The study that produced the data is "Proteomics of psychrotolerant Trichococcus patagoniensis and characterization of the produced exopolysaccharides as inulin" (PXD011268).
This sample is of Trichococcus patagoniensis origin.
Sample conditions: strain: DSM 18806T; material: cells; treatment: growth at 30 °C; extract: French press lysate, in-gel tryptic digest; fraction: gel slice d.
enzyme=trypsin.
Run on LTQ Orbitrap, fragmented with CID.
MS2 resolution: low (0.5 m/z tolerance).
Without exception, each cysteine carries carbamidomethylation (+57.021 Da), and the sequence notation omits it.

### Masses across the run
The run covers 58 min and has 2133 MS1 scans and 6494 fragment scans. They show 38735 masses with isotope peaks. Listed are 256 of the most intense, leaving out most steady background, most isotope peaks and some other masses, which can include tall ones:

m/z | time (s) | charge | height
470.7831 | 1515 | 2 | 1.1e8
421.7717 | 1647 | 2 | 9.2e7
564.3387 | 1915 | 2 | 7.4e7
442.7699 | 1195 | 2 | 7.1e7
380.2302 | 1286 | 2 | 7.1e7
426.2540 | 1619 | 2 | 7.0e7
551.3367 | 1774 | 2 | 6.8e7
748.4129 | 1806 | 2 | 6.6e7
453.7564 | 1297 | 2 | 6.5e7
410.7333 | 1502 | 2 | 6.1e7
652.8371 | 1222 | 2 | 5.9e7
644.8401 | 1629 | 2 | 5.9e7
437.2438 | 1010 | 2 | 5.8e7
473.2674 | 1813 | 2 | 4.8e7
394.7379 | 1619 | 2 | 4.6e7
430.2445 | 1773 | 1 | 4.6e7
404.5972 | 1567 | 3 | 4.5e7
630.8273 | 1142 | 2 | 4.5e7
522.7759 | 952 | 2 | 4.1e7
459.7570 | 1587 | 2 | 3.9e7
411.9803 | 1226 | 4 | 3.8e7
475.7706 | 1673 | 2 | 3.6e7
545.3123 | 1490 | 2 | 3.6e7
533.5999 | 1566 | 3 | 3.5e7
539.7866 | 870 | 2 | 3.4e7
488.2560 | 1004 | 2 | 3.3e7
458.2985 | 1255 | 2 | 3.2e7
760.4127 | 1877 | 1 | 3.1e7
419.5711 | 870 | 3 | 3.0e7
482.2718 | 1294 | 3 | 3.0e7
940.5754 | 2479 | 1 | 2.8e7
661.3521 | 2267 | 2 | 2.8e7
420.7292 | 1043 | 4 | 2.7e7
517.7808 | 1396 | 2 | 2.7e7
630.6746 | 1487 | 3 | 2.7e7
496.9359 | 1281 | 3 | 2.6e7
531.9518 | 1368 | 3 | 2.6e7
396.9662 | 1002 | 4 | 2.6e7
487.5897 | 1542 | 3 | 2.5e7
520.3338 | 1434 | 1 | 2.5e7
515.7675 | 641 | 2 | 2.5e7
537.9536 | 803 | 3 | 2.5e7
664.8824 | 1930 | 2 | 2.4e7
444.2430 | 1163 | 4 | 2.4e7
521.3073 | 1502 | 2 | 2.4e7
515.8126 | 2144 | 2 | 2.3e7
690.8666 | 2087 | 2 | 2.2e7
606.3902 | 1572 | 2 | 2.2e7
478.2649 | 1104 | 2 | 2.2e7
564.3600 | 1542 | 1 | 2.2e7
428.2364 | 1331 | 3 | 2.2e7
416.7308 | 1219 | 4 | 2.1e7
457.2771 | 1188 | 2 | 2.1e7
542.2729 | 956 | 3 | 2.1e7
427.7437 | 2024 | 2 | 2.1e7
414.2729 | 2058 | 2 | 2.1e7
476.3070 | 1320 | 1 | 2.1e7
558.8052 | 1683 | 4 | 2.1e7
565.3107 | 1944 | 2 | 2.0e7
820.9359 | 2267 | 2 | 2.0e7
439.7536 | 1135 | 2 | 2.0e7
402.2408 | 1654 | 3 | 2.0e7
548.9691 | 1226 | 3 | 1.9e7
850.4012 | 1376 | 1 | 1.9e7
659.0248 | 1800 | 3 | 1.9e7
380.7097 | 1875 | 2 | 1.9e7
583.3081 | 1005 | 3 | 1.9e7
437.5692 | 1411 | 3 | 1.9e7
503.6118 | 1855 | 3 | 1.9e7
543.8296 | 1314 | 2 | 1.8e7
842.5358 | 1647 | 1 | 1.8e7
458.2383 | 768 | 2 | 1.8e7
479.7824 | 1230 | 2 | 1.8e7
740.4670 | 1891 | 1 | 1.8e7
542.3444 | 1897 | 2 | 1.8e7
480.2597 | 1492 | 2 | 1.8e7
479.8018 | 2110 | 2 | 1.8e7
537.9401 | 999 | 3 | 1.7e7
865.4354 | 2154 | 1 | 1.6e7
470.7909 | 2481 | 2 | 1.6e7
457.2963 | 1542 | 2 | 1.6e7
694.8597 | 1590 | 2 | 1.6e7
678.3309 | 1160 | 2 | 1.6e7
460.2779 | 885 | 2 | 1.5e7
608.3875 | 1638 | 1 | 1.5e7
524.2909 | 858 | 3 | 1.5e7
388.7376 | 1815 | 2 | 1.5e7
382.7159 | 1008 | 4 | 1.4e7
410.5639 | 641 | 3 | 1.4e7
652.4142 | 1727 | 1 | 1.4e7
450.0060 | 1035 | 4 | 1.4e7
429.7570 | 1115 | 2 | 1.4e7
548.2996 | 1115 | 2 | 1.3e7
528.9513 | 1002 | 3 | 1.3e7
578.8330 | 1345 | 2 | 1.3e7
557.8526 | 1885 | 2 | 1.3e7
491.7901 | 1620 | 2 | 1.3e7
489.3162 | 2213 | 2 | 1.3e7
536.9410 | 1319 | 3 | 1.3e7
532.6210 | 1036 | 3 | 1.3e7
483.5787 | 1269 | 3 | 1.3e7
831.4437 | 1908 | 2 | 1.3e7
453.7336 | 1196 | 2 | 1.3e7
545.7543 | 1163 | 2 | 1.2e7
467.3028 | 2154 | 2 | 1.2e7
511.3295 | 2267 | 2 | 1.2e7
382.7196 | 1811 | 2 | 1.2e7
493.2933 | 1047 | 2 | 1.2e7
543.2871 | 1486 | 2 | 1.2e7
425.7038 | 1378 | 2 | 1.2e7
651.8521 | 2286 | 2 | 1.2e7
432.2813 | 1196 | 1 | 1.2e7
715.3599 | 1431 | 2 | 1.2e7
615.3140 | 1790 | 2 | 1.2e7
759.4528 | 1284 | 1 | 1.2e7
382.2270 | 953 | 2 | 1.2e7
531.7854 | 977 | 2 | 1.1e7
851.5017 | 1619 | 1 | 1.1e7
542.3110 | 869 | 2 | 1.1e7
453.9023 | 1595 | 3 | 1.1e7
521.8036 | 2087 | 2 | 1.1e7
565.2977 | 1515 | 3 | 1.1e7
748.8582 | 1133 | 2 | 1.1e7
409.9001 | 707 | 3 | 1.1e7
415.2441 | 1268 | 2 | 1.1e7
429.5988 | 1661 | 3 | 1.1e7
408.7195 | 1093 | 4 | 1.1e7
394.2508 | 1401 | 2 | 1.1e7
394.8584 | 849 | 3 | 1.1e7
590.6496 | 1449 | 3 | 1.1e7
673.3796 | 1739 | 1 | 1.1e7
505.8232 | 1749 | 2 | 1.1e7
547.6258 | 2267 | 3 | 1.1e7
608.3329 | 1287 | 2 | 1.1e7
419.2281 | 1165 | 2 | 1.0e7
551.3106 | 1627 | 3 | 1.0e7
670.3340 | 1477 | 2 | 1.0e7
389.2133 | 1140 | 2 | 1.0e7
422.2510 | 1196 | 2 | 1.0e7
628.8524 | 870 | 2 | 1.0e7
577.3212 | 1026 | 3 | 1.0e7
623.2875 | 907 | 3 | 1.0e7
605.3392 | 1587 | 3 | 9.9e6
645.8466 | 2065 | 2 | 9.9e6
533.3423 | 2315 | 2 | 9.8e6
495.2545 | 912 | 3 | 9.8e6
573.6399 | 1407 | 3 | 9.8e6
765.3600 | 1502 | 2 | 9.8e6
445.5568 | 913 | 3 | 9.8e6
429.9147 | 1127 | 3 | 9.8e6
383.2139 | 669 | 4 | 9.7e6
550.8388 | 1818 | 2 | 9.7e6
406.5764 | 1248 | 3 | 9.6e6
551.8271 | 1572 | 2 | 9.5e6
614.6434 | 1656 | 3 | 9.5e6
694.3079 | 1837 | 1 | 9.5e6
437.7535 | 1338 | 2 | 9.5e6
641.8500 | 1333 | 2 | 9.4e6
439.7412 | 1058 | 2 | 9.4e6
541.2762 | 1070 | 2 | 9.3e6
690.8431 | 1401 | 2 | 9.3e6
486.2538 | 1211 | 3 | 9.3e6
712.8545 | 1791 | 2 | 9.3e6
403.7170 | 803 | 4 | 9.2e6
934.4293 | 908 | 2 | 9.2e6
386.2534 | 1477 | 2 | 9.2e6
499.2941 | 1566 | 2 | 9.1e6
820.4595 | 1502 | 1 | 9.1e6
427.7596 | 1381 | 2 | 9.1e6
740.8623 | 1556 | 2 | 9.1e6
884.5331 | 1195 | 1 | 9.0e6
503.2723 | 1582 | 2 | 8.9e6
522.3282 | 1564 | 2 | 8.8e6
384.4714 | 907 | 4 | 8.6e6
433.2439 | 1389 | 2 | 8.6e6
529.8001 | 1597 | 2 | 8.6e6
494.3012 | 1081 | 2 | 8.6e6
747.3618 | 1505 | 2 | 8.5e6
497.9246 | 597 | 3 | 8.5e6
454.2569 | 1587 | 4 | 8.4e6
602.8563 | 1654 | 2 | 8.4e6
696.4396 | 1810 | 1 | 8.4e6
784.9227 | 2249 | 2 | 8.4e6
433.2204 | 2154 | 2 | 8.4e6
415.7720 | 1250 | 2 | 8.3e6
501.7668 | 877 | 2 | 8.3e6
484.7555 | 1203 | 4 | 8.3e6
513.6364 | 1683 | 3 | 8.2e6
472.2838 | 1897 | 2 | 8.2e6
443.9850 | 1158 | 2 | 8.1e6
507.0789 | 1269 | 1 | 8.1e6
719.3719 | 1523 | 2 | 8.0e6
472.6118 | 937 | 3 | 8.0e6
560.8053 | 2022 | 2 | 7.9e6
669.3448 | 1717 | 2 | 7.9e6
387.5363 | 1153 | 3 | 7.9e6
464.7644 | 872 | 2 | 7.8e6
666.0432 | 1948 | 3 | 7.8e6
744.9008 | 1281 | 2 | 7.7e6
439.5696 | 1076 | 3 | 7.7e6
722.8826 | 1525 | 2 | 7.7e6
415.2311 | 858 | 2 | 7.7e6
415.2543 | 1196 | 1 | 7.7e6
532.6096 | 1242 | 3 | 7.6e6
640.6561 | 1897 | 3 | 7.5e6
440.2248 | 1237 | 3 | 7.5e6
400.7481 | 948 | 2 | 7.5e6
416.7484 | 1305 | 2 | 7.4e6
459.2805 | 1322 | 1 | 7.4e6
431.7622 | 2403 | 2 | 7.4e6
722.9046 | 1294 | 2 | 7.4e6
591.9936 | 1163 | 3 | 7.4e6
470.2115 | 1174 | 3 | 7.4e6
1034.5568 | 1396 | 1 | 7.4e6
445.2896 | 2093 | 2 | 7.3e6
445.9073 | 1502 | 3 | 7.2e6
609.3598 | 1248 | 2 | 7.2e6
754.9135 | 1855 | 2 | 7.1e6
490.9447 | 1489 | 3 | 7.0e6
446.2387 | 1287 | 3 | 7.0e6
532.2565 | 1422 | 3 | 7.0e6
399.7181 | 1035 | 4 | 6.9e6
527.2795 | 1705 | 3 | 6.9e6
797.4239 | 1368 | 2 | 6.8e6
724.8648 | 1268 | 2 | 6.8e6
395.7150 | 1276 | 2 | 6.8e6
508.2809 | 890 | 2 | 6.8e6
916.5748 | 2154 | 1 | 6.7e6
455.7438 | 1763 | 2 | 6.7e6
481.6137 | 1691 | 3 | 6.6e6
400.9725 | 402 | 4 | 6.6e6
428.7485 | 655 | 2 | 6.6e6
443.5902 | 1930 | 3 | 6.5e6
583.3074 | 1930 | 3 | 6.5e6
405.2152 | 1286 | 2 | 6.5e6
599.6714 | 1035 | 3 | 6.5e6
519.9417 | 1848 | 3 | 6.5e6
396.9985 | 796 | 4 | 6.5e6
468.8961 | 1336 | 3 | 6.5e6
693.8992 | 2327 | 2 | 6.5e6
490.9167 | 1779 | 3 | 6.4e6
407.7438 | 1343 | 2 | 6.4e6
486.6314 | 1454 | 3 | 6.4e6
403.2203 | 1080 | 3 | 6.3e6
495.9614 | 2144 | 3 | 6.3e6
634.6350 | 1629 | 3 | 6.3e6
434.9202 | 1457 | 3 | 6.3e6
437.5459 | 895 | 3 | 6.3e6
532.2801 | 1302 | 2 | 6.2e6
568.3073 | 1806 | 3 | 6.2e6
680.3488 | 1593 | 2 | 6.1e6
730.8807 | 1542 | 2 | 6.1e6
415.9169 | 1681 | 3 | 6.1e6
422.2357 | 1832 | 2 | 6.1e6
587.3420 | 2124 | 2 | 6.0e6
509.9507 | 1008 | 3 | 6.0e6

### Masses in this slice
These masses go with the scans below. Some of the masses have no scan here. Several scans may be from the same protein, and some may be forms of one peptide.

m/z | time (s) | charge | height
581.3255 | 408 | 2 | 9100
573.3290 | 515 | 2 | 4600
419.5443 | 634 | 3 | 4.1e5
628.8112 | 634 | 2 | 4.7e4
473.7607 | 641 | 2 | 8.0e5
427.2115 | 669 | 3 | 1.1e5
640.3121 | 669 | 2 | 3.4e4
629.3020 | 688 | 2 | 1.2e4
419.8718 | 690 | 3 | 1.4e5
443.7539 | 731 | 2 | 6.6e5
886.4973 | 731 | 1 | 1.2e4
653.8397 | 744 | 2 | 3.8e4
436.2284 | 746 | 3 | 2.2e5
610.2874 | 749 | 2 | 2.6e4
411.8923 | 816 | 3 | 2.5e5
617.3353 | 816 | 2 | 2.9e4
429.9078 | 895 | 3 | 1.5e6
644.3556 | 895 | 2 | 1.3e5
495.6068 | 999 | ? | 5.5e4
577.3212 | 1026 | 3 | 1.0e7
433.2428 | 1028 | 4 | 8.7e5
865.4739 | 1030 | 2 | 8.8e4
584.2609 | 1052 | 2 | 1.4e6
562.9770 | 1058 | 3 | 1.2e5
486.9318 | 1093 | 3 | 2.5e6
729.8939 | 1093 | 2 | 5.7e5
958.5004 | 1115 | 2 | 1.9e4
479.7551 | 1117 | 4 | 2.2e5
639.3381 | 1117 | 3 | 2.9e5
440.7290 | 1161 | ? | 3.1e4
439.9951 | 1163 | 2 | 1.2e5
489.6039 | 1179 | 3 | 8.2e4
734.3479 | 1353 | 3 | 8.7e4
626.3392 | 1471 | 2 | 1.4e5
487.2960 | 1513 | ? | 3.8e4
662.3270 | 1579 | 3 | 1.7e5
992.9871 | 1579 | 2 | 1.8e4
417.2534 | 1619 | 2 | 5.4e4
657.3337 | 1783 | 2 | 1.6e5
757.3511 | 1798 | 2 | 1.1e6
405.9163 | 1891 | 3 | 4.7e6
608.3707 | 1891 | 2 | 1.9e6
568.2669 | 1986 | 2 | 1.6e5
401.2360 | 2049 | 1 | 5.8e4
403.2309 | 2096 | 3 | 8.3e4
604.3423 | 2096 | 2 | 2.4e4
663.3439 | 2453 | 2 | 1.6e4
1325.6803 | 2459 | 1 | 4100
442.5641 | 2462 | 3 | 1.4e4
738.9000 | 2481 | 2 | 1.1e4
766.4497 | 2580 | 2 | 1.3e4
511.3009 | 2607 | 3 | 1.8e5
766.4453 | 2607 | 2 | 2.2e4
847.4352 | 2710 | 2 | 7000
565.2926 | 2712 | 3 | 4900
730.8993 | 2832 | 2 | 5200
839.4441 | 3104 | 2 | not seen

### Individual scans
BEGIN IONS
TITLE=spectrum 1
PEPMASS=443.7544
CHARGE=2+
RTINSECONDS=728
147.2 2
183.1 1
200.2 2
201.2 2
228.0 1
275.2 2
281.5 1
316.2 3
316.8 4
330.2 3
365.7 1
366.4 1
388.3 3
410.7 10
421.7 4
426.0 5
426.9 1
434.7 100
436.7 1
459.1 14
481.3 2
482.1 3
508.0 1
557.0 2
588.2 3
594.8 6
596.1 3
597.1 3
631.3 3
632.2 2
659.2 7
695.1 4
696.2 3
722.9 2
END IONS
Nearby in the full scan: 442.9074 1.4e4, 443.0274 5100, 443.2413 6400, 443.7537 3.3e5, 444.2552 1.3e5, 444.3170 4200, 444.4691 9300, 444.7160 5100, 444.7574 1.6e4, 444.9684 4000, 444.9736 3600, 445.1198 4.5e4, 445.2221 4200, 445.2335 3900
Candidates:
#1 QVAEALQK (99%)
From: Large ribosomal subunit protein bL9 (rplI, A0A2T5III4)
Assignments: 147.2 is y1, 200.2 is a2, 275.2 is y2, 330.2 is y6++, 388.3 is y3, 434.7 is prec-H2O++, 459.1 is y4, 481.3 is b5-H2O, 482.1 is b5-NH3, 588.2 is y5, 659.2 is y6

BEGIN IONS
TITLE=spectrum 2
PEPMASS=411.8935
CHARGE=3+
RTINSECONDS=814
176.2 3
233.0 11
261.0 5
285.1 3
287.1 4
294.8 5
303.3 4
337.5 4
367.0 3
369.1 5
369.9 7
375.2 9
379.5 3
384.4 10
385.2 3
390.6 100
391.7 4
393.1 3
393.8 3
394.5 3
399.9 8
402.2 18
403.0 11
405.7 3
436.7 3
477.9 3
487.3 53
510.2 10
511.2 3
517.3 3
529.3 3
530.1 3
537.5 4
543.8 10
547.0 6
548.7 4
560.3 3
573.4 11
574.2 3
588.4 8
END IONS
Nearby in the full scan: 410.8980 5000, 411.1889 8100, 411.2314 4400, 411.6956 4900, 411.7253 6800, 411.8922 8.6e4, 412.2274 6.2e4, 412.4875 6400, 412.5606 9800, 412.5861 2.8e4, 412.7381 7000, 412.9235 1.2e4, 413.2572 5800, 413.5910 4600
Candidates:
#1 M[+15.9949]ITNAVAVDKR (98%)
From: PTS system mannose-specific IIB component (C8U37_10885, A0A2T5IL17)
Assignments: 233.0 is a2, 261.0 is b2, 303.3 is y2, 487.3 is y9++, 517.3 is y4, 543.8 is y10++, 588.4 is y5

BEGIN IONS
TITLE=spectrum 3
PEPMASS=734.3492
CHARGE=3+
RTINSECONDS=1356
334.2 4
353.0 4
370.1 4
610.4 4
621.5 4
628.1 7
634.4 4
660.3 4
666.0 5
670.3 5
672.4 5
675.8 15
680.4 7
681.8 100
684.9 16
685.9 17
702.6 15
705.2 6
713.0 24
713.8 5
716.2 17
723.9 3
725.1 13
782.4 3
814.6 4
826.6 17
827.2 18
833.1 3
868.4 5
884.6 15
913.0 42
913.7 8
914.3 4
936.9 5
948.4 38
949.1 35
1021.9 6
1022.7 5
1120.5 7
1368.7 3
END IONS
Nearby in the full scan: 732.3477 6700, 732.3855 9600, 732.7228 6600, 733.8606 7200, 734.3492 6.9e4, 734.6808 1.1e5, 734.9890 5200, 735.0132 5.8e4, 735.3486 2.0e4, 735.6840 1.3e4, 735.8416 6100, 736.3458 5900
Candidates:
#1 SAM[+15.9949]AGDGQVTM[+15.9949]GESVIMKGTAK (70%)
#2 SAM[+15.9949]AGDGQVTMGESVIM[+15.9949]KGTAK (15%)
Too few site-determining ions to place the modification firmly.
From: ATP-dependent protease subunit HslV (hslV, A0A2T5IKX3)
Assignments (best match): 675.8 is y13-H2O++ or y20-H2O+++, 681.8 is y20+++, 684.9 is y13++, 716.2 is b8-H2O, 827.2 is y16++, 833.1 is b9, 884.6 is y17++, 913.0 is y18++, 913.7 is b18++, 948.4 is y19++, 1021.9 is y20++, 1368.7 is y13

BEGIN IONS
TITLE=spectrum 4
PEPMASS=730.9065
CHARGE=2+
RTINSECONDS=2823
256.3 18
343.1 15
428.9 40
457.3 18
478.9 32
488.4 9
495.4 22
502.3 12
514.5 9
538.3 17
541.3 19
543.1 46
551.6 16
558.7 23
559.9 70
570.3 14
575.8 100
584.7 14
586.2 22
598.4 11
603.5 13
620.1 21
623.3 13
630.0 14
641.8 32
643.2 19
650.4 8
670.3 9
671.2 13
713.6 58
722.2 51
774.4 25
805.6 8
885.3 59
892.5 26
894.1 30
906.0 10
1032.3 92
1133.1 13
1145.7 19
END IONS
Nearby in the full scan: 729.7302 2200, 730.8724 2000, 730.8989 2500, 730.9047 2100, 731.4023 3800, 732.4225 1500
Candidates:
#1 AMLLFTNPIDVAR (90%)
From: PTS system mannose-specific IIB component (C8U37_10885, A0A2T5IL17)
Assignments: 428.9 is b4, 630.0 is y11++, 670.3 is y6, 722.2 is prec-H2O++, 885.3 is y8, 1032.3 is y9, 1145.7 is y10

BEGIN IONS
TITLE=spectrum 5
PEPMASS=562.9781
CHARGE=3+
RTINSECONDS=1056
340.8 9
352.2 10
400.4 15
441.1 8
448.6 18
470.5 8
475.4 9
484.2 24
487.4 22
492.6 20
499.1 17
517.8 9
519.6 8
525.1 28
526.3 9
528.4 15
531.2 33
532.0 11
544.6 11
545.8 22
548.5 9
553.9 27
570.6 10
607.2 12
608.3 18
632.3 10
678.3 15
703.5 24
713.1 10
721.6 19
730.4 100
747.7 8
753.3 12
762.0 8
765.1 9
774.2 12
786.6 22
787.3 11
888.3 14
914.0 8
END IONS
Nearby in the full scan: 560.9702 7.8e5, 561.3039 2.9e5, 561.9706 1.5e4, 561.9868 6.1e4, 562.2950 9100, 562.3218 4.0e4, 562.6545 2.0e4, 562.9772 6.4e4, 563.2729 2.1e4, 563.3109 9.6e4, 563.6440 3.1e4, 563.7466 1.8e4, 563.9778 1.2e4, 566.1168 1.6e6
Candidates:
#1 NRKAEEANAATISALK (99%)
From: Large ribosomal subunit protein bL9 (rplI, A0A2T5III4)
Assignments: 492.6 is b9++, 528.4 is b10++, 531.2 is y5, 544.6 is y11++, 632.3 is y6, 774.2 is y8, 888.3 is y9

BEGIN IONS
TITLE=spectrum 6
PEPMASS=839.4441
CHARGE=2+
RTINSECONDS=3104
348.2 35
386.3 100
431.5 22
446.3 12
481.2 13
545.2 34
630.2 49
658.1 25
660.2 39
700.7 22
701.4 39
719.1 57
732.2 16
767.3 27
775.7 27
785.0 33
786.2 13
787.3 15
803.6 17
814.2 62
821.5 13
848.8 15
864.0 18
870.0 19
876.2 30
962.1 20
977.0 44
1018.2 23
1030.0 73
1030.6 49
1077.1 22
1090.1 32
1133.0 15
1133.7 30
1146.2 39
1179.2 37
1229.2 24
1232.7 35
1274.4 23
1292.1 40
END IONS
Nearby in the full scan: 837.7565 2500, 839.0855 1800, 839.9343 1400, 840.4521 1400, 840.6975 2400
Candidates:
#1 AGLGM[+15.9949]VDGFLAMLPAAK (99%)
From: Uracil phosphoribosyltransferase (upp, A0A2T5IN55)
Assignments: 386.3 is y4, 446.3 is b5, 481.2 is y9++ or y5-H2O, 545.2 is b6, 630.2 is y6, 660.2 is b7, 701.4 is y7, 719.1 is y14++, 775.7 is y15++, 814.2 is y8, 1133.7 is y11, 1232.7 is y12, 1274.4 is b13-H2O

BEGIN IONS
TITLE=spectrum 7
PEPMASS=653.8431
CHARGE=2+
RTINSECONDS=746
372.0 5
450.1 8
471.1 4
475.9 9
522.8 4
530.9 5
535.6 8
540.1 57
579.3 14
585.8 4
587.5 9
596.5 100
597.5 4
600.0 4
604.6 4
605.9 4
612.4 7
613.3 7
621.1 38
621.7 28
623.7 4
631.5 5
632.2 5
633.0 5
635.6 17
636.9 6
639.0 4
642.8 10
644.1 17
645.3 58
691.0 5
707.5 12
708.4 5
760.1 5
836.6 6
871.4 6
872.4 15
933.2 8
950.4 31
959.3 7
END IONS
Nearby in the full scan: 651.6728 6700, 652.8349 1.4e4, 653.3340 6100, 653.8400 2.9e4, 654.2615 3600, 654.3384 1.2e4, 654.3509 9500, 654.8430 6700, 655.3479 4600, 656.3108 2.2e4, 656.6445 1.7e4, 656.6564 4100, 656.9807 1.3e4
Candidates:
#1 DIKNEKEFQR (99%)
From: ATP synthase epsilon chain (atpC, A0A2T5IN52)
Assignments: 450.1 is y3, 471.1 is b4, 475.9 is y7++, 540.1 is y8++, 579.3 is y4, 587.5 is y9-H2O++, 596.5 is y9++, 645.3 is prec-H2O++, 707.5 is y5, 708.4 is y5 isotope, 836.6 is y6, 950.4 is y7

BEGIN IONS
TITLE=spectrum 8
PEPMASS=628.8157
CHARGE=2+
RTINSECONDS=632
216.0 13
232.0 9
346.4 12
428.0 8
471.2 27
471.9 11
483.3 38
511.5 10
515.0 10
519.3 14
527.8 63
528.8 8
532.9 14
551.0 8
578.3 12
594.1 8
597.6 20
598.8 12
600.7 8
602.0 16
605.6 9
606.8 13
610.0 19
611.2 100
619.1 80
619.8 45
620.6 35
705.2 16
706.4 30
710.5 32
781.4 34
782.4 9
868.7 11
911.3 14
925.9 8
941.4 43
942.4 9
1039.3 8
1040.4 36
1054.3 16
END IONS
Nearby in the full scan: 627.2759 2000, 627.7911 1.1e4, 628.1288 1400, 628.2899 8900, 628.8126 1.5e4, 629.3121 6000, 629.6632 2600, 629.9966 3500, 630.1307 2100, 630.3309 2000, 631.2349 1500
Candidates:
#1 TTICAVQHNGR (99%)
From: ATP-dependent protease subunit HslV (hslV, A0A2T5IKX3)
Assignments: 232.0 is y2, 346.4 is y3, 471.2 is y8++, 483.3 is y4, 527.8 is y9++, 578.3 is y10++, 611.2 is y5, 619.8 is prec-H2O++, 710.5 is y6, 781.4 is y7, 782.4 is y7 isotope, 911.3 is b8, 941.4 is y8, 942.4 is y8 isotope, 1054.3 is y9

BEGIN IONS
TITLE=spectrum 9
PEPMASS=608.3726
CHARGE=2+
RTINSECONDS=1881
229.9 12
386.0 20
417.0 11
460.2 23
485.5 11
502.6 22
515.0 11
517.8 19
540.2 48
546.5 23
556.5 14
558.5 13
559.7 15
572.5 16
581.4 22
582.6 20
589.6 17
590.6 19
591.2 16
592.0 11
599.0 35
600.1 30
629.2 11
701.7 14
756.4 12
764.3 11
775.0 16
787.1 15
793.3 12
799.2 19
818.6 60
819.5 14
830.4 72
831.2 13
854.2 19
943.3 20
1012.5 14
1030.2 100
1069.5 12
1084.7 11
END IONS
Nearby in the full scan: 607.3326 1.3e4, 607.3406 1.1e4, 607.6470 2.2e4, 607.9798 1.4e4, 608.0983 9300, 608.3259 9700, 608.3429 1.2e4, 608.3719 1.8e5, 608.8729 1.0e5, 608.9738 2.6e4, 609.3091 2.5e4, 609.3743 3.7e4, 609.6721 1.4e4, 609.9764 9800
Candidates:
#1 GKSIGEAISILK (99%)
From: Large ribosomal subunit protein uL22 (rplV, A0A2T5IP96)
Assignments: 386.0 is b4, 460.2 is y4, 599.0 is prec-H2O++, 756.4 is b8, 830.4 is y8, 943.3 is y9, 1012.5 is y10-H2O, 1030.2 is y10, 1069.5 is b11

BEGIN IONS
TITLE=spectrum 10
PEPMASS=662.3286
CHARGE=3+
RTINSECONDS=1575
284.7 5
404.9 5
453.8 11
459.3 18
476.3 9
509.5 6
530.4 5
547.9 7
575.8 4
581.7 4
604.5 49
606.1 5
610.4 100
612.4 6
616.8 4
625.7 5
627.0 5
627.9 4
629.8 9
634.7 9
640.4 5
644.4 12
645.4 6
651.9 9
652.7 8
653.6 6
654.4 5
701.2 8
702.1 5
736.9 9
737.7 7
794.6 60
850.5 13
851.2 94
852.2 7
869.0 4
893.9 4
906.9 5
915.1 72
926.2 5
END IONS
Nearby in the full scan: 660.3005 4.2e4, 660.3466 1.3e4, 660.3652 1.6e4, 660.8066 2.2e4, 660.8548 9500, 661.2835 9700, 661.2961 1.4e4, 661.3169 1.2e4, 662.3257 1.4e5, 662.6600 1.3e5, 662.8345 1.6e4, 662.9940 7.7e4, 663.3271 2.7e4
Candidates:
#1 GVQIDAVNIGSM[+15.9949]SYSDGKK (90%)
From: PTS system mannose-specific IIB component (C8U37_10885, A0A2T5IL17)
Assignments: 610.4 is y17+++, 651.9 is y12++, 736.9 is y14++, 794.6 is y15++, 851.2 is y16++, 915.1 is y17++

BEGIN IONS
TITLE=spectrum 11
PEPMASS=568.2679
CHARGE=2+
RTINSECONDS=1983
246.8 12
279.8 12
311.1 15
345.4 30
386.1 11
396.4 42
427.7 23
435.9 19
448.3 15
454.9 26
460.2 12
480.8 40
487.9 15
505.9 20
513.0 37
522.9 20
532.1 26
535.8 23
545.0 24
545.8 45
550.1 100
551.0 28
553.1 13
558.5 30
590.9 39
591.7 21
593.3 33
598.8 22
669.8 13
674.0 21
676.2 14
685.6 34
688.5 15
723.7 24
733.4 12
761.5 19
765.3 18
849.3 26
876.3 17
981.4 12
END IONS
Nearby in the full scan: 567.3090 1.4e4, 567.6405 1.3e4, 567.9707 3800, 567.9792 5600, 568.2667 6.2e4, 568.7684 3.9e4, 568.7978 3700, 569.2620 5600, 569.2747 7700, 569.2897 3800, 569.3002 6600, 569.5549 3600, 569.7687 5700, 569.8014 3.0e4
Candidates:
#1 AGMDAVMDLGR (90%)
From: Bifunctional protein PyrR (pyrR, A0A2T5IL20)
Assignments: 345.4 is y3, 460.2 is y4, 761.5 is y7, 876.3 is y8

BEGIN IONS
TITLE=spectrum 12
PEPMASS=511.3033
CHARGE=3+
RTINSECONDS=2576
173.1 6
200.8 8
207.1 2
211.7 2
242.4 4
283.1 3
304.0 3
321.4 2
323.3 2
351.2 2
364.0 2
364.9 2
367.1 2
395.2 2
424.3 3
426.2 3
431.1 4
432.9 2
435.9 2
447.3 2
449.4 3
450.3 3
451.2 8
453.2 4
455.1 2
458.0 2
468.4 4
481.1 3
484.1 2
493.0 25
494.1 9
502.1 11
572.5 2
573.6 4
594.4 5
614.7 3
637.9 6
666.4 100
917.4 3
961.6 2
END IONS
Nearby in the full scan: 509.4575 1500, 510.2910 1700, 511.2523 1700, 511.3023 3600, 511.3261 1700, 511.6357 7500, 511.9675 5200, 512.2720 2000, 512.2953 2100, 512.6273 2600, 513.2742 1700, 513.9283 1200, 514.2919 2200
Candidates:
#1 SIGEAISILKFTPR (90%)
From: Large ribosomal subunit protein uL22 (rplV, A0A2T5IP96)
Assignments: 173.1 is a2, 200.8 is b2, 502.1 is y4-H2O, 573.6 is y10++, 637.9 is y11++, 666.4 is y12++, 961.6 is y8

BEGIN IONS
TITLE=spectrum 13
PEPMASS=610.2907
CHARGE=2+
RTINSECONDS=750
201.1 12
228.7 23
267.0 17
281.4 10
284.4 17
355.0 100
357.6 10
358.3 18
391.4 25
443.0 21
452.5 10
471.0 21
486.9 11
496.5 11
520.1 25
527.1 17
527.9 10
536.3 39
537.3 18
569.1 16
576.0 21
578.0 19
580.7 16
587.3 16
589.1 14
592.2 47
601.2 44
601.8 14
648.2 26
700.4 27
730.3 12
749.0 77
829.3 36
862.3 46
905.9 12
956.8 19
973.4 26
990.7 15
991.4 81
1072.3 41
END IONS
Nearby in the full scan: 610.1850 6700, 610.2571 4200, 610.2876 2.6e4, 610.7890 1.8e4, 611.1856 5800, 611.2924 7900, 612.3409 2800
Candidates:
#1 VEEITQEKDE (99%)
From: Cys-tRNA(Pro)/Cys-tRNA(Cys) deacylase (C8U37_112108, A0A2T5IJ49)
Assignments: 201.1 is a2, 358.3 is b3, 443.0 is a4, 471.0 is b4, 520.1 is y4, 601.2 is prec-H2O++, 648.2 is y5, 700.4 is b6, 749.0 is y6, 829.3 is b7, 862.3 is y7, 973.4 is y8-H2O, 991.4 is y8, 1072.3 is b9

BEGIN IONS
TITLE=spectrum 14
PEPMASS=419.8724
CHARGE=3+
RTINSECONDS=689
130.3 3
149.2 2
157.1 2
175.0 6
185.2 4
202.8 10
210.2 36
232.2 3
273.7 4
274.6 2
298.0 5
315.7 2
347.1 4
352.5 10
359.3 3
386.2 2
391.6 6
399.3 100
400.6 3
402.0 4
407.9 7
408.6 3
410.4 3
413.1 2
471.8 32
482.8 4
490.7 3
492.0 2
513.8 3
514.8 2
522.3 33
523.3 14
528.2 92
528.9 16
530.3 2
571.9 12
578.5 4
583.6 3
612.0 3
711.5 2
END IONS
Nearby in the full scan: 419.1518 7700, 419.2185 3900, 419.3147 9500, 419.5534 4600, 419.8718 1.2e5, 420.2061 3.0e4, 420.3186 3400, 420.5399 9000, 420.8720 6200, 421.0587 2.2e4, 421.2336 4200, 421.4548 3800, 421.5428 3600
Candidates:
#1 TTICAVQHN[+0.9840]GR (95%)
From: ATP-dependent protease subunit HslV (hslV, A0A2T5IKX3)
Assignments: 202.8 is b2, 347.1 is y3, 352.5 is y9+++, 391.6 is y7++, 471.8 is y8++, 513.8 is b9++, 528.2 is y9++

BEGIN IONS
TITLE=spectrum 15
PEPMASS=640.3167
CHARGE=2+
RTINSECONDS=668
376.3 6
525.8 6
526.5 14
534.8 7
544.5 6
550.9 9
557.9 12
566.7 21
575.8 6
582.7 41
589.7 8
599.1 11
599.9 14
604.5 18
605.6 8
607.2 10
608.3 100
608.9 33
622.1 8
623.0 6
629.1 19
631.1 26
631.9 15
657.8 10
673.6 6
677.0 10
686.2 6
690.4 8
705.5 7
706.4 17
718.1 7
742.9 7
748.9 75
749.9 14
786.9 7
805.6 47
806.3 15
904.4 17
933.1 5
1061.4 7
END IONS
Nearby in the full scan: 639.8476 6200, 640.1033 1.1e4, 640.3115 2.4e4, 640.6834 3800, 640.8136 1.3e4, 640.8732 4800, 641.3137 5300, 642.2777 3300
Candidates:
#1 DLM[+15.9949]VDQSKKAE (99%)
From: Large-conductance mechanosensitive channel (mscL, A0A2T5IFN9)
Assignments: 376.3 is b3, 526.5 is y9++, 544.5 is y5-H2O, 582.7 is y10++, 805.6 is y7, 904.4 is y8

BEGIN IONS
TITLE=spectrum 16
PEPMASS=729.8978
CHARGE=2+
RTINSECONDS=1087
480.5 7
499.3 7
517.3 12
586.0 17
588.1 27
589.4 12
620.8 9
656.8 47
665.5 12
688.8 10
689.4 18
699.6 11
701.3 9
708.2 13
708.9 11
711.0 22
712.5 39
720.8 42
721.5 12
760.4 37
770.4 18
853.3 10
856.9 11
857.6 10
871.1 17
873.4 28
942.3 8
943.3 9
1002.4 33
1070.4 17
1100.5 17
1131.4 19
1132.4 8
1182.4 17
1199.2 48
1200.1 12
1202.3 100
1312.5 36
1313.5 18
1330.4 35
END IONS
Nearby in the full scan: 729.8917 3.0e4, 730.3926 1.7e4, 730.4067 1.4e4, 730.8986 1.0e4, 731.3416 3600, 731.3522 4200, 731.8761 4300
Candidates:
#1 KQAEELATAQELK (99%)
From: Large ribosomal subunit protein bL9 (rplI, A0A2T5III4)
Assignments: 499.3 is y4-H2O, 517.3 is y4, 586.0 is b5, 588.1 is y5, 656.8 is b12++ or y12-H2O++, 689.4 is y6, 720.8 is prec-H2O++, 721.5 is prec-NH3++, 760.4 is y7, 770.4 is b7, 853.3 is b8-H2O, 871.1 is b8, 873.4 is y8, 942.3 is b9, 1002.4 is y9, 1070.4 is b10, 1131.4 is y10, 1132.4 is y10 isotope, 1182.4 is b11-NH3, 1199.2 is b11, 1200.1 is b11 isotope, 1202.3 is y11, 1312.5 is b12, 1313.5 is b12 isotope, 1330.4 is y12

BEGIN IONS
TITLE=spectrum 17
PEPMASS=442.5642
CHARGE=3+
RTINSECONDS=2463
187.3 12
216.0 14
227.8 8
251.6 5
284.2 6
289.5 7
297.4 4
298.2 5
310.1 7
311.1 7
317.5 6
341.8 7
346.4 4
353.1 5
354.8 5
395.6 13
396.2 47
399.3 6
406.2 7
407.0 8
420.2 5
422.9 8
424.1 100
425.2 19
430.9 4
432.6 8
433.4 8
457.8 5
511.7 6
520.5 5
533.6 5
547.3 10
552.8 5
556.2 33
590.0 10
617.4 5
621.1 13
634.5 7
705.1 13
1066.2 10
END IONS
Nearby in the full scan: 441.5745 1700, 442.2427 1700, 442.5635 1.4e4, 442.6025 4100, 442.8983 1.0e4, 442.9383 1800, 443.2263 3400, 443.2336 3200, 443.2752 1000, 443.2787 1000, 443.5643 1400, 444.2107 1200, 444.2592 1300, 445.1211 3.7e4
Candidates:
#1 DVADGYANFLIK (99%)
From: Large ribosomal subunit protein bL9 (rplI, A0A2T5III4)
Assignments: 187.3 is y3++, 317.5 is y5++, 346.4 is b7++, 353.1 is y6++, 457.8 is b5, 511.7 is y9-H2O++, 520.5 is y9++, 533.6 is b10++, 547.3 is y10-H2O++, 556.2 is y10++, 590.0 is b11++, 621.1 is b6, 705.1 is y6, 1066.2 is b10

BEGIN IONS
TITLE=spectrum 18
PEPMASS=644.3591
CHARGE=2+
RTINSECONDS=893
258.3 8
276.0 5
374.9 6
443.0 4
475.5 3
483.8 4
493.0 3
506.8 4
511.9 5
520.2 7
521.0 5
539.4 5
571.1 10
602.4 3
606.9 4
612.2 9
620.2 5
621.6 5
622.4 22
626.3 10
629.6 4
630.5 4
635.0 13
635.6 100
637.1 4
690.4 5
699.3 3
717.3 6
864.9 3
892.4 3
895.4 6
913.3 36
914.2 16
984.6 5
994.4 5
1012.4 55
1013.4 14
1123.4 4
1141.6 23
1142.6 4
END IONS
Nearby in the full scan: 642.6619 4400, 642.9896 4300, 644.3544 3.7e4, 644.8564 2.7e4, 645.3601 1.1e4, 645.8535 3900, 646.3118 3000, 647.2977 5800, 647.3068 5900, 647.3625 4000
Candidates:
#1 FTPRGASPVVEK (99%)
From: Large ribosomal subunit protein uL22 (rplV, A0A2T5IP96)
Assignments: 276.0 is y2, 374.9 is y3, 520.2 is y10++, 571.1 is y5, 612.2 is b6-H2O, 635.6 is prec-H2O++, 699.3 is b7-H2O, 717.3 is b7, 895.4 is b9-H2O, 913.3 is b9, 914.2 is b9 isotope, 994.4 is b10-H2O, 1012.4 is b10, 1013.4 is b10 isotope, 1141.6 is b11, 1142.6 is b11 isotope

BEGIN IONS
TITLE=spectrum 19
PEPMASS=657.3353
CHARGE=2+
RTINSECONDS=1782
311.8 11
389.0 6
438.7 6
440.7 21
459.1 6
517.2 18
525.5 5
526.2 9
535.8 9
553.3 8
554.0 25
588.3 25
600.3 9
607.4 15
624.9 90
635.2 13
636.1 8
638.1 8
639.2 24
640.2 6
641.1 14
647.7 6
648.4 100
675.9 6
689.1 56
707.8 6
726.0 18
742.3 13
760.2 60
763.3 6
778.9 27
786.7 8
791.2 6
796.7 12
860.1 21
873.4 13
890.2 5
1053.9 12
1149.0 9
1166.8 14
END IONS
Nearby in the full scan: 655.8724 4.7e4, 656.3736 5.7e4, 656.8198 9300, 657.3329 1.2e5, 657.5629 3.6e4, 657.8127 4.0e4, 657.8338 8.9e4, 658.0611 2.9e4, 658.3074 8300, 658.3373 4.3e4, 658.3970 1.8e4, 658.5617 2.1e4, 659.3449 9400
Against scan 16, this peptide measures about 145.12 Da lighter. The peaks in common include that scan's y4, y5, y6, y7 and y8. Shifted by that mass: that scan's b5 to 440.7 (b4 here), b7 to 624.9 (b6 here), b8 to 726.0 (b7 here).
Candidates:
#1 [-17.0265]-QAEELATAQELK (99%)
From: Large ribosomal subunit protein bL9 (rplI, A0A2T5III4)
Assignments: 311.8 is b3, 389.0 is y3, 440.7 is b4, 517.2 is y4, 526.2 is a5, 535.8 is b5-H2O, 554.0 is b5, 588.3 is y5, 624.9 is b6, 648.4 is prec-H2O++, 689.1 is y6, 726.0 is b7, 760.2 is y7, 873.4 is y8

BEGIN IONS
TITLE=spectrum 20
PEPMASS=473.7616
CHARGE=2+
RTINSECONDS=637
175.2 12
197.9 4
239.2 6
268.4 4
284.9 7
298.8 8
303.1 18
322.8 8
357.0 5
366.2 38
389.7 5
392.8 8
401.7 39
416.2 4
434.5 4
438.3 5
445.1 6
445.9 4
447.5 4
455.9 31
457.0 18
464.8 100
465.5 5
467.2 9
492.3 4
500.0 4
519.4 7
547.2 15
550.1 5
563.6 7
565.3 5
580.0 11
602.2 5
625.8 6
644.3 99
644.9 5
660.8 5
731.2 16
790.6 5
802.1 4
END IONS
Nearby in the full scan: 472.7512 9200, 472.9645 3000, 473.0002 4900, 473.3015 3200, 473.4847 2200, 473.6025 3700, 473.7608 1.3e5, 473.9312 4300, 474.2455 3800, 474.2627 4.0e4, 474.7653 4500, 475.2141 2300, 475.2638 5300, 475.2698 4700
Candidates:
#1 GSASPIMKR (99%)
From: Large ribosomal subunit protein uL22 (rplV, A0A2T5IP96)
Assignments: 175.2 is y1, 197.9 is b3-H2O, 303.1 is y2 or b4, 366.2 is y6++, 401.7 is y7++, 416.2 is y3-H2O, 464.8 is prec-H2O++, 547.2 is y4, 644.3 is y5 or b7, 731.2 is y6

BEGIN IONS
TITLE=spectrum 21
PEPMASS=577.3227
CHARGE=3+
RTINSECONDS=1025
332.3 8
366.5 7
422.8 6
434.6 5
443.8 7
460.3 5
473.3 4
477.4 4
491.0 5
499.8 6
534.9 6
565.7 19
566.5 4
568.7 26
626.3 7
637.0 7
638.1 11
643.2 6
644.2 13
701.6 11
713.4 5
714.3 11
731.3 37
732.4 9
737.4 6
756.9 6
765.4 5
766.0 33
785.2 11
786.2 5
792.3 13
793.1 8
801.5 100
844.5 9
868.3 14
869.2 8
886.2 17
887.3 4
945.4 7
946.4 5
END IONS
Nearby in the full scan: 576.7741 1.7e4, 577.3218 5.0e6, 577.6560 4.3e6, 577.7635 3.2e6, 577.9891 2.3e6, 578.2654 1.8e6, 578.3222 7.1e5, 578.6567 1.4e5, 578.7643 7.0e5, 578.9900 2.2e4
Candidates:
#1 KAEEANAATISALKGQK (99%)
From: Large ribosomal subunit protein bL9 (rplI, A0A2T5III4)
Assignments: 422.8 is y8++, 443.8 is b9++, 460.3 is y4, 473.3 is y9++, 637.0 is y13++, 643.2 is b6, 644.2 is y6, 701.6 is y14++, 713.4 is y7-H2O, 714.3 is b7 or y7-NH3, 731.3 is y7, 732.4 is y7 isotope, 766.0 is y15++, 785.2 is b8, 786.2 is b8 isotope, 792.3 is b16++ or y16-H2O++, 801.5 is y16++, 844.5 is y8, 868.3 is b9-H2O, 869.2 is b9-H2O isotope, 886.2 is b9, 887.3 is b9 isotope, 945.4 is y9, 946.4 is y9 isotope

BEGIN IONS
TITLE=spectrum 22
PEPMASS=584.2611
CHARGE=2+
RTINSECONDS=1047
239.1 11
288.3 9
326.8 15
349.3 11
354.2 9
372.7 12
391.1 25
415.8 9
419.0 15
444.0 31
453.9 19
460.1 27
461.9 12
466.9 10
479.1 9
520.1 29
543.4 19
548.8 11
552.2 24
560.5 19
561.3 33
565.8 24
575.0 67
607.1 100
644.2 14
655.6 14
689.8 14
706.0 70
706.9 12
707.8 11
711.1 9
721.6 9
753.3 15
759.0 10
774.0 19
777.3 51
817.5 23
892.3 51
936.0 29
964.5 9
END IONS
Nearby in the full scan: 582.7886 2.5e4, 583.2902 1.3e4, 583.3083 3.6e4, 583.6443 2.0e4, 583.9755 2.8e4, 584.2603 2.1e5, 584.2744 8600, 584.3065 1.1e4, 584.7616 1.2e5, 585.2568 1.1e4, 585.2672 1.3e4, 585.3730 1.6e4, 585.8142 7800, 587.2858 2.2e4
Candidates:
#1 AGM[+15.9949]DAVM[+15.9949]DLGR (99%)
From: Bifunctional protein PyrR (pyrR, A0A2T5IL20)
Assignments: 391.1 is b4, 444.0 is b5-H2O, 460.1 is y4, 461.9 is b5, 520.1 is y9++, 548.8 is y10++, 561.3 is b6, 575.0 is prec-H2O++, 607.1 is y5, 706.0 is y6, 706.9 is y6 isotope, 777.3 is y7, 892.3 is y8

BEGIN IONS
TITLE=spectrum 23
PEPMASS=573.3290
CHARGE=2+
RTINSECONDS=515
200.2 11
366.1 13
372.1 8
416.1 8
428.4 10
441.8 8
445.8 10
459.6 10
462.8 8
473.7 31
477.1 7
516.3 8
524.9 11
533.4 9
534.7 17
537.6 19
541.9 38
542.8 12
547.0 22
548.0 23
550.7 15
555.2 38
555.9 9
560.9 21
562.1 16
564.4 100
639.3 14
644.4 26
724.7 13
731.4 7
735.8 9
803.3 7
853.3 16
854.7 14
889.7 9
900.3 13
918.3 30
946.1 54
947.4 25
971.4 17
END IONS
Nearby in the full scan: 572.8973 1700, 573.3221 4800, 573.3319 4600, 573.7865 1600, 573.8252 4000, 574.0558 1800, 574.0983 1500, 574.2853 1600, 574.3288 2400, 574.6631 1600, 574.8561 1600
Relative to scan 20, the neutral mass is about 199.13 Da heavier. The peaks in common include that scan's y4, y6 and y6++.
Candidates:
#1 AKGSASPIMKR (99%)
From: Large ribosomal subunit protein uL22 (rplV, A0A2T5IP96)
Assignments: 200.2 is b2, 366.1 is y6++, 416.1 is y3-H2O, 473.7 is y9++, 547.0 is y4, 564.4 is prec-H2O++, 644.4 is y5, 731.4 is y6, 946.1 is y9, 971.4 is b10

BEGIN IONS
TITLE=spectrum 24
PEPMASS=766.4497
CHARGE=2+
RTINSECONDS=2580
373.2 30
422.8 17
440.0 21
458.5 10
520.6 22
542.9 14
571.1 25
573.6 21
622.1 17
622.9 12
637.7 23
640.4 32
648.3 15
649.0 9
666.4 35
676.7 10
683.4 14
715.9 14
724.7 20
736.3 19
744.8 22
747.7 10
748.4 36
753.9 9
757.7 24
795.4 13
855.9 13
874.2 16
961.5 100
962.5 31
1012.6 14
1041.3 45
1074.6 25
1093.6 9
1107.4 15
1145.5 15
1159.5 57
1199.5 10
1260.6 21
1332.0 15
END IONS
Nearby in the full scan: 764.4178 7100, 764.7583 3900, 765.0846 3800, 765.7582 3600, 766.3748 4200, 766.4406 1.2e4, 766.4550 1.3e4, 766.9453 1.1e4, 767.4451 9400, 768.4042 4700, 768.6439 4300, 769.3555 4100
Same neutral mass as scan 12, in a different charge state and at about the same time. Shared peaks include that scan's y8, y11++ and y12++.
Candidates:
#1 SIGEAISILKFTPR (99%)
From: Large ribosomal subunit protein uL22 (rplV, A0A2T5IP96)
Assignments: 373.2 is y3, 440.0 is b5-H2O, 571.1 is b6, 637.7 is y11++, 648.3 is y5, 666.4 is y12++, 874.2 is y7, 961.5 is y8, 962.5 is y8 isotope, 1012.6 is b10, 1074.6 is y9, 1145.5 is y10, 1159.5 is b11, 1260.6 is b12

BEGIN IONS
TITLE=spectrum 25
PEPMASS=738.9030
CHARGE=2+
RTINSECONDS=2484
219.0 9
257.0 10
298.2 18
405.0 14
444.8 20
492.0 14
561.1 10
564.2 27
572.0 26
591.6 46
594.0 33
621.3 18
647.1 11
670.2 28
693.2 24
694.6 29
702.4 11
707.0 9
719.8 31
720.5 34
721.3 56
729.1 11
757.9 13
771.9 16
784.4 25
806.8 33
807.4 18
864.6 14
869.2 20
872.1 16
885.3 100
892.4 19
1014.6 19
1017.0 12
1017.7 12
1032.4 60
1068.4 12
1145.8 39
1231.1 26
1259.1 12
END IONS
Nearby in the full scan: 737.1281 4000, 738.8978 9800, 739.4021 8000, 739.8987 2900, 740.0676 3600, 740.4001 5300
Compared with scan 4, this peptide measures about 15.99 Da heavier. Recurring here: that scan's y6, y8, y9 and y10.
Candidates:
#1 AM[+15.9949]LLFTNPIDVAR (99%)
From: PTS system mannose-specific IIB component (C8U37_10885, A0A2T5IL17)
Assignments: 219.0 is b2, 564.2 is a5, 670.2 is y6, 693.2 is b6, 784.4 is y7, 807.4 is b7, 885.3 is y8, 1032.4 is y9, 1145.8 is y10

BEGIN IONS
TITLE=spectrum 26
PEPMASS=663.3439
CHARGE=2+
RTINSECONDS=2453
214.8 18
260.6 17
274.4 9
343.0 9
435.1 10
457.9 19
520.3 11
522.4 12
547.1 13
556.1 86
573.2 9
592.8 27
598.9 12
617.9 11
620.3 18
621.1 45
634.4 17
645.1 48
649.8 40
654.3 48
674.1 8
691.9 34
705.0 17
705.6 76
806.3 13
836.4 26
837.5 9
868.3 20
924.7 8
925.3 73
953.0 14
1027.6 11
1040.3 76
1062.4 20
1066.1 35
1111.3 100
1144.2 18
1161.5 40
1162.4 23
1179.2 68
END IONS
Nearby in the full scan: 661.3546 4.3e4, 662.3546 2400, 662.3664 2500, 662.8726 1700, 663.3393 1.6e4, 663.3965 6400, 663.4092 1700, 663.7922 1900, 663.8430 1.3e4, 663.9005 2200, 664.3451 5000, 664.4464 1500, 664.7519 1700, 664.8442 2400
Same neutral mass as scan 17, at another charge and at about the same time. The peaks in common include scan 17's b5, b6, b10, y6 and y10++.
Candidates:
#1 DVADGYANFLIK (99%)
From: Large ribosomal subunit protein bL9 (rplI, A0A2T5III4)
Assignments: 214.8 is b2, 457.9 is b5, 520.3 is y4, 547.1 is y10-H2O++, 556.1 is y10++, 621.1 is b6, 634.4 is y5, 654.3 is prec-H2O++, 674.1 is b7-H2O, 691.9 is b7, 705.0 is y6, 806.3 is b8, 868.3 is y7, 925.3 is y8, 953.0 is b9, 1040.3 is y9, 1066.1 is b10, 1111.3 is y10, 1179.2 is b11

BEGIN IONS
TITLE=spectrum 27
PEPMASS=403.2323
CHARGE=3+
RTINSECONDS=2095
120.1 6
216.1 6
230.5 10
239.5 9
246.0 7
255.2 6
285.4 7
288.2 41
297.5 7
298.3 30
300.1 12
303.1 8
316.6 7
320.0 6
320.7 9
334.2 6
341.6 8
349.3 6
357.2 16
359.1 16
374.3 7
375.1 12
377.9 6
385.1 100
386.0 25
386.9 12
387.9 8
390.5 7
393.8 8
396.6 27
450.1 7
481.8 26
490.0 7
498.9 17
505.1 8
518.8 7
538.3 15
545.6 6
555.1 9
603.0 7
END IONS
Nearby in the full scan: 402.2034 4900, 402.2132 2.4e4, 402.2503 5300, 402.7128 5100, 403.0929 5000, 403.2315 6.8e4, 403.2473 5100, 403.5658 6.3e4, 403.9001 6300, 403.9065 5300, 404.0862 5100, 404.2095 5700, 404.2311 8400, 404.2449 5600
Candidates:
#1 MKVVFLEDVK (90%)
From: Large ribosomal subunit protein bL9 (rplI, A0A2T5III4)
Assignments: 120.1 is Imm-F, 303.1 is b5++, 359.1 is b3, 481.8 is b8++

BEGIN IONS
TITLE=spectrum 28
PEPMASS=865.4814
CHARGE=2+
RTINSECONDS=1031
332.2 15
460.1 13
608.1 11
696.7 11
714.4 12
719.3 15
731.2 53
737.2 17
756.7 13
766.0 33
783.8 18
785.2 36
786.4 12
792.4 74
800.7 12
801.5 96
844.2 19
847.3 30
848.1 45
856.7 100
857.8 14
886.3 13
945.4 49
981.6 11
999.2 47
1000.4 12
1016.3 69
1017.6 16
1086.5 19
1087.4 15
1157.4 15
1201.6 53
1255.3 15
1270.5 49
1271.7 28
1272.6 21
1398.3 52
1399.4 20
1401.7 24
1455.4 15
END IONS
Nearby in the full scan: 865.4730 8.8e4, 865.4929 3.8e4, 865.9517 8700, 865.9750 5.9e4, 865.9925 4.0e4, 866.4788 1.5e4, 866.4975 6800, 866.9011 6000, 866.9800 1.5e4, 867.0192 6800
The same neutral mass as scan 21, in a different charge state and at about the same time. The peaks in common include scan 21's b8, b9, y4, y7, y8, y9, y15++ and y16++.
Candidates:
#1 KAEEANAATISALKGQK (99%)
From: Large ribosomal subunit protein bL9 (rplI, A0A2T5III4)
Assignments: 332.2 is y3, 460.1 is y4, 714.4 is b7 or y7-NH3, 731.2 is y7, 766.0 is y15++, 785.2 is b8, 786.4 is b8 isotope, 792.4 is b16++ or y16-H2O++, 801.5 is y16++, 844.2 is y8, 856.7 is prec-H2O++, 886.3 is b9, 945.4 is y9, 999.2 is b10, 1016.3 is y10, 1086.5 is b11, 1157.4 is b12, 1201.6 is y12, 1270.5 is b13, 1401.7 is y14, 1455.4 is b15

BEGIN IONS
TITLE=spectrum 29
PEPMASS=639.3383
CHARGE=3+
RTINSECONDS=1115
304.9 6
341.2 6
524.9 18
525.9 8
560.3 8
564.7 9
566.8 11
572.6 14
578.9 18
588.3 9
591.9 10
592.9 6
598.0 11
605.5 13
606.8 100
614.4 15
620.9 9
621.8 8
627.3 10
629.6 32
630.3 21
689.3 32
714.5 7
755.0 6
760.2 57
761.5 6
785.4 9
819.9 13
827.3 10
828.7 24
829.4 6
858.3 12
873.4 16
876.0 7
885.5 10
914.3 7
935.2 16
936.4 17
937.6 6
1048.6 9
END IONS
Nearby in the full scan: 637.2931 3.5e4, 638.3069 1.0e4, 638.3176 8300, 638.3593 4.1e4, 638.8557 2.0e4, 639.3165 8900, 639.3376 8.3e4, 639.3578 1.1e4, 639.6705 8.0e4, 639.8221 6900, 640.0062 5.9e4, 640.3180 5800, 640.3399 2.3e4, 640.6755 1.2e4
Against scan 16, this peptide measures about 457.21 Da heavier. The peaks in common include scan 16's y5, y6, y7 and y8.
Candidates:
#1 AEEKKQAEELATAQELK (99%)
From: Large ribosomal subunit protein bL9 (rplI, A0A2T5III4)
Assignments: 572.6 is y15+++, 578.9 is b10++, 588.3 is y5, 605.5 is b11-H2O++, 614.4 is b11++, 689.3 is y6, 760.2 is y7, 785.4 is b7, 819.9 is b15-H2O++, 828.7 is b15++, 858.3 is y15++, 873.4 is y8, 885.5 is b16++, 914.3 is b8

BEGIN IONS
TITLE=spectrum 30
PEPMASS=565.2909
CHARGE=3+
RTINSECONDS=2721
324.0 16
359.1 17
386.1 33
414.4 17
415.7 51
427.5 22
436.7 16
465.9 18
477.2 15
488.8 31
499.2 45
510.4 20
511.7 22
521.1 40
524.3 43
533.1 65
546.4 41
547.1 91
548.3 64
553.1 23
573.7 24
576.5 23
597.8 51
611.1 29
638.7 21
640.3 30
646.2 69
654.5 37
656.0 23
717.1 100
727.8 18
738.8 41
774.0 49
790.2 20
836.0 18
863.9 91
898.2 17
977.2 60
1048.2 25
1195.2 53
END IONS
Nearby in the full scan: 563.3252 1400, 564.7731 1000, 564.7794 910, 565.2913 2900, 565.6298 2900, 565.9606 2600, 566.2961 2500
Candidates:
#1 AGLGM[+15.9949]VDGFLAM[+15.9949]LPAAK (90%)
From: Uracil phosphoribosyltransferase (upp, A0A2T5IN55)
Assignments: 359.1 is b8++ or y7++, 386.1 is y4, 415.7 is y8++, 488.8 is b10++ or y9++, 499.2 is y5, 524.3 is b11++, 597.8 is b12++, 646.2 is y6, 654.5 is b13++, 717.1 is y7 or b8, 738.8 is b15++, 774.0 is b16++, 977.2 is y9 or b10, 1048.2 is b11, 1195.2 is b12

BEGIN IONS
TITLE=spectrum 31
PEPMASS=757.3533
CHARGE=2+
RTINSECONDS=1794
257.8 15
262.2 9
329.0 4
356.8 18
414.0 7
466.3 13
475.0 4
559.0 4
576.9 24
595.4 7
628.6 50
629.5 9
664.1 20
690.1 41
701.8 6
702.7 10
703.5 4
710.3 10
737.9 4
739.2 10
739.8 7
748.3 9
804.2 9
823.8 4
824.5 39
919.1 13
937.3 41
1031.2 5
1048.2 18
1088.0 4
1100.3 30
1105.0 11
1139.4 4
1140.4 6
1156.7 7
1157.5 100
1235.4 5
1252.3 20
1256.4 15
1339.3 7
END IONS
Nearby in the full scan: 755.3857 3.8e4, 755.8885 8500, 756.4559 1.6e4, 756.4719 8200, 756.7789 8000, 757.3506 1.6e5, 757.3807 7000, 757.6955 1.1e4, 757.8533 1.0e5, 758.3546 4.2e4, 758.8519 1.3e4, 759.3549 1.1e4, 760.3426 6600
Candidates:
#1 DAAVGYLNDEGFSR (99%)
From: Uncharacterized protein (C8U37_12429, A0A2T5IBB8)
Assignments: 257.8 is b3, 262.2 is y2, 329.0 is a4, 356.8 is b4, 414.0 is b5, 466.3 is y4, 559.0 is b6-H2O, 576.9 is b6, 628.6 is y11++, 664.1 is y12++, 690.1 is b7, 710.3 is y6, 748.3 is prec-H2O++, 804.2 is b8, 824.5 is y7, 919.1 is b9, 937.3 is y8, 1031.2 is b10-NH3, 1048.2 is b10, 1100.3 is y9, 1139.4 is y10-H2O, 1140.4 is y10-NH3, 1157.5 is y10, 1235.4 is b12-NH3, 1252.3 is b12, 1256.4 is y11, 1339.3 is b13

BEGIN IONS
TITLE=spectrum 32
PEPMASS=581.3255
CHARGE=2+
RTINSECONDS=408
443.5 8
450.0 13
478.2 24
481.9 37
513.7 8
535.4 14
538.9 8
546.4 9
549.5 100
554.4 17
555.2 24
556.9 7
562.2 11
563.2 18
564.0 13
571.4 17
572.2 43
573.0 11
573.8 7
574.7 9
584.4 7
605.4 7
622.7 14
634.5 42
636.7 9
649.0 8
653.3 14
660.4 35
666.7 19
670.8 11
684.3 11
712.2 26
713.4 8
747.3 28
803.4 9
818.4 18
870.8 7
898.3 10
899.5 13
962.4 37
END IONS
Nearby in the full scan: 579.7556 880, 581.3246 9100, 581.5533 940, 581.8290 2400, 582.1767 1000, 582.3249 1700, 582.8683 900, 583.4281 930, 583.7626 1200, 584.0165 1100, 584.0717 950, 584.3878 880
Compared with scan 23, this peptide measures about 15.99 Da heavier. Moved by the same mass, divided by the ion's charge: that scan's y4 to 563.2, y5 to 660.4, y6 to 747.3, y9 to 962.4, y9++ to 481.9.
Candidates:
#1 AKGSASPIM[+15.9949]KR (99%)
From: Large ribosomal subunit protein uL22 (rplV, A0A2T5IP96)
Assignments: 481.9 is y9++, 563.2 is y4, 572.2 is prec-H2O++, 660.4 is y5, 684.3 is a8, 712.2 is b8, 713.4 is b8 isotope, 747.3 is y6, 818.4 is y7, 962.4 is y9

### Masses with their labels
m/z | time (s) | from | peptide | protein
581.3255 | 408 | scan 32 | AKGSASPIM[+15.9949]KR | rplV
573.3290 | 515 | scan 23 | AKGSASPIMKR | rplV
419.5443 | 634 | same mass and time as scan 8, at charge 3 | TTICAVQHNGR | hslV
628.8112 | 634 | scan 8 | TTICAVQHNGR | hslV
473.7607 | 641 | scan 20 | GSASPIMKR | rplV
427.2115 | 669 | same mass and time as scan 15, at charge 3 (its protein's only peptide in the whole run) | DLM[+15.9949]VDQSKKAE | mscL (rests on one peptide)
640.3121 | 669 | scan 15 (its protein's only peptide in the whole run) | DLM[+15.9949]VDQSKKAE | mscL (rests on one peptide)
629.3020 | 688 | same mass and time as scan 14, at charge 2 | TTICAVQHN[+0.9840]GR | hslV
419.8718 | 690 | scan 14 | TTICAVQHN[+0.9840]GR | hslV
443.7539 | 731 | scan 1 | QVAEALQK | rplI
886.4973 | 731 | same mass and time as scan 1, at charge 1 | QVAEALQK | rplI
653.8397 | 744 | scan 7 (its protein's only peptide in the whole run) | DIKNEKEFQR | atpC (rests on one peptide)
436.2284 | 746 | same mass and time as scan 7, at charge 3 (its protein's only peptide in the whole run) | DIKNEKEFQR | atpC (rests on one peptide)
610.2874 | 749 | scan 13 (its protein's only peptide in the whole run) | VEEITQEKDE | Cys-tRNA(Pro)/Cys-tRNA(Cys) deacylase (A0A2T5IJ49) (rests on one peptide)
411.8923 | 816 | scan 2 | M[+15.9949]ITNAVAVDKR | PTS system mannose-specific IIB component (A0A2T5IL17)
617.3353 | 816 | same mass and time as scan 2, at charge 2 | M[+15.9949]ITNAVAVDKR | PTS system mannose-specific IIB component (A0A2T5IL17)
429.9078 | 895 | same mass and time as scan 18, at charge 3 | FTPRGASPVVEK | rplV
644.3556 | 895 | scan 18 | FTPRGASPVVEK | rplV
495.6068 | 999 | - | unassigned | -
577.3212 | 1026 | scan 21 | KAEEANAATISALKGQK | rplI
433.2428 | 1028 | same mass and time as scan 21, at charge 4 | KAEEANAATISALKGQK | rplI
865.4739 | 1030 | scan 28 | KAEEANAATISALKGQK | rplI
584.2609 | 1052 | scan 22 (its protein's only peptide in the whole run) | AGM[+15.9949]DAVM[+15.9949]DLGR | pyrR (rests on one peptide)
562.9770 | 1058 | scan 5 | NRKAEEANAATISALK | rplI
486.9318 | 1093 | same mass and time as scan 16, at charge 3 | KQAEELATAQELK | rplI
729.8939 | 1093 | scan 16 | KQAEELATAQELK | rplI
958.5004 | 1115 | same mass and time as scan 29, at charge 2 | AEEKKQAEELATAQELK | rplI
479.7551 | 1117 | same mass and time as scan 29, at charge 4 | AEEKKQAEELATAQELK | rplI
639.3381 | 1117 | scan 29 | AEEKKQAEELATAQELK | rplI
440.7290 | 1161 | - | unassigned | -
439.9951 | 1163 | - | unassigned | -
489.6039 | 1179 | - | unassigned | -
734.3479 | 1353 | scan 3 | SAM[+15.9949]AGDGQVTM[+15.9949]GESVIMKGTAK (site uncertain) | hslV
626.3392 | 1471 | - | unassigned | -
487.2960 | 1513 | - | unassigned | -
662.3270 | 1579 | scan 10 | GVQIDAVNIGSM[+15.9949]SYSDGKK | PTS system mannose-specific IIB component (A0A2T5IL17)
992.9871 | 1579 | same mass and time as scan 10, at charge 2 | GVQIDAVNIGSM[+15.9949]SYSDGKK | PTS system mannose-specific IIB component (A0A2T5IL17)
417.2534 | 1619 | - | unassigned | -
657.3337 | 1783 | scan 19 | [-17.0265]-QAEELATAQELK | rplI
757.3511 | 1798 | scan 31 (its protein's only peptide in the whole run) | DAAVGYLNDEGFSR | Uncharacterized protein (A0A2T5IBB8) (rests on one peptide)
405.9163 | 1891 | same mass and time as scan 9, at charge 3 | GKSIGEAISILK | rplV
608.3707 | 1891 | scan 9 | GKSIGEAISILK | rplV
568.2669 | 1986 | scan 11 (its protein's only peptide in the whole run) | AGMDAVMDLGR | pyrR (rests on one peptide)
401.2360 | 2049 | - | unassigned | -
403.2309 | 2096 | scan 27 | MKVVFLEDVK | rplI
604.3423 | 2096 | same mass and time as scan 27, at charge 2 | MKVVFLEDVK | rplI
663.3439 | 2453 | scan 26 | DVADGYANFLIK | rplI
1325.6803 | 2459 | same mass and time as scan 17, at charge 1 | DVADGYANFLIK | rplI
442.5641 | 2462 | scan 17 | DVADGYANFLIK | rplI
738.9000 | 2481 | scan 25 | AM[+15.9949]LLFTNPIDVAR | PTS system mannose-specific IIB component (A0A2T5IL17)
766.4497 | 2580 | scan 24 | SIGEAISILKFTPR | rplV
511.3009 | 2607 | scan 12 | SIGEAISILKFTPR | rplV
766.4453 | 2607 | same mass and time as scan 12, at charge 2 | SIGEAISILKFTPR | rplV
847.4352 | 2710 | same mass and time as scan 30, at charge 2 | AGLGM[+15.9949]VDGFLAM[+15.9949]LPAAK | upp
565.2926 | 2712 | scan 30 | AGLGM[+15.9949]VDGFLAM[+15.9949]LPAAK | upp
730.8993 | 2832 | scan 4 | AMLLFTNPIDVAR | PTS system mannose-specific IIB component (A0A2T5IL17)
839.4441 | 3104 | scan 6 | AGLGM[+15.9949]VDGFLAMLPAAK | upp

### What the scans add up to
- Scans 1, 5, 16, 17, 19, 21, 26, 27, 28 and 29: 8 peptides of Large ribosomal subunit protein bL9 (rplI, A0A2T5III4). These scans cover residues 1-10, 20-50, 52-68 and 98-105 of its 149 residues.
- Scans 2, 4, 10 and 25: 3 peptides of PTS system mannose-specific IIB component (C8U37_10885, A0A2T5IL17). These scans cover residues 81-93 and 98-127 of its 165 residues.
- Scans 3, 8 and 14: 2 peptides of ATP-dependent protease subunit HslV (hslV, A0A2T5IKX3). These scans cover residues 2-34 of its 174 residues.
- Scans 9, 12, 18, 20, 23, 24 and 32: 5 peptides of Large ribosomal subunit protein uL22 (rplV, A0A2T5IP96). These scans cover residues 31-54 and 94-104 of its 118 residues.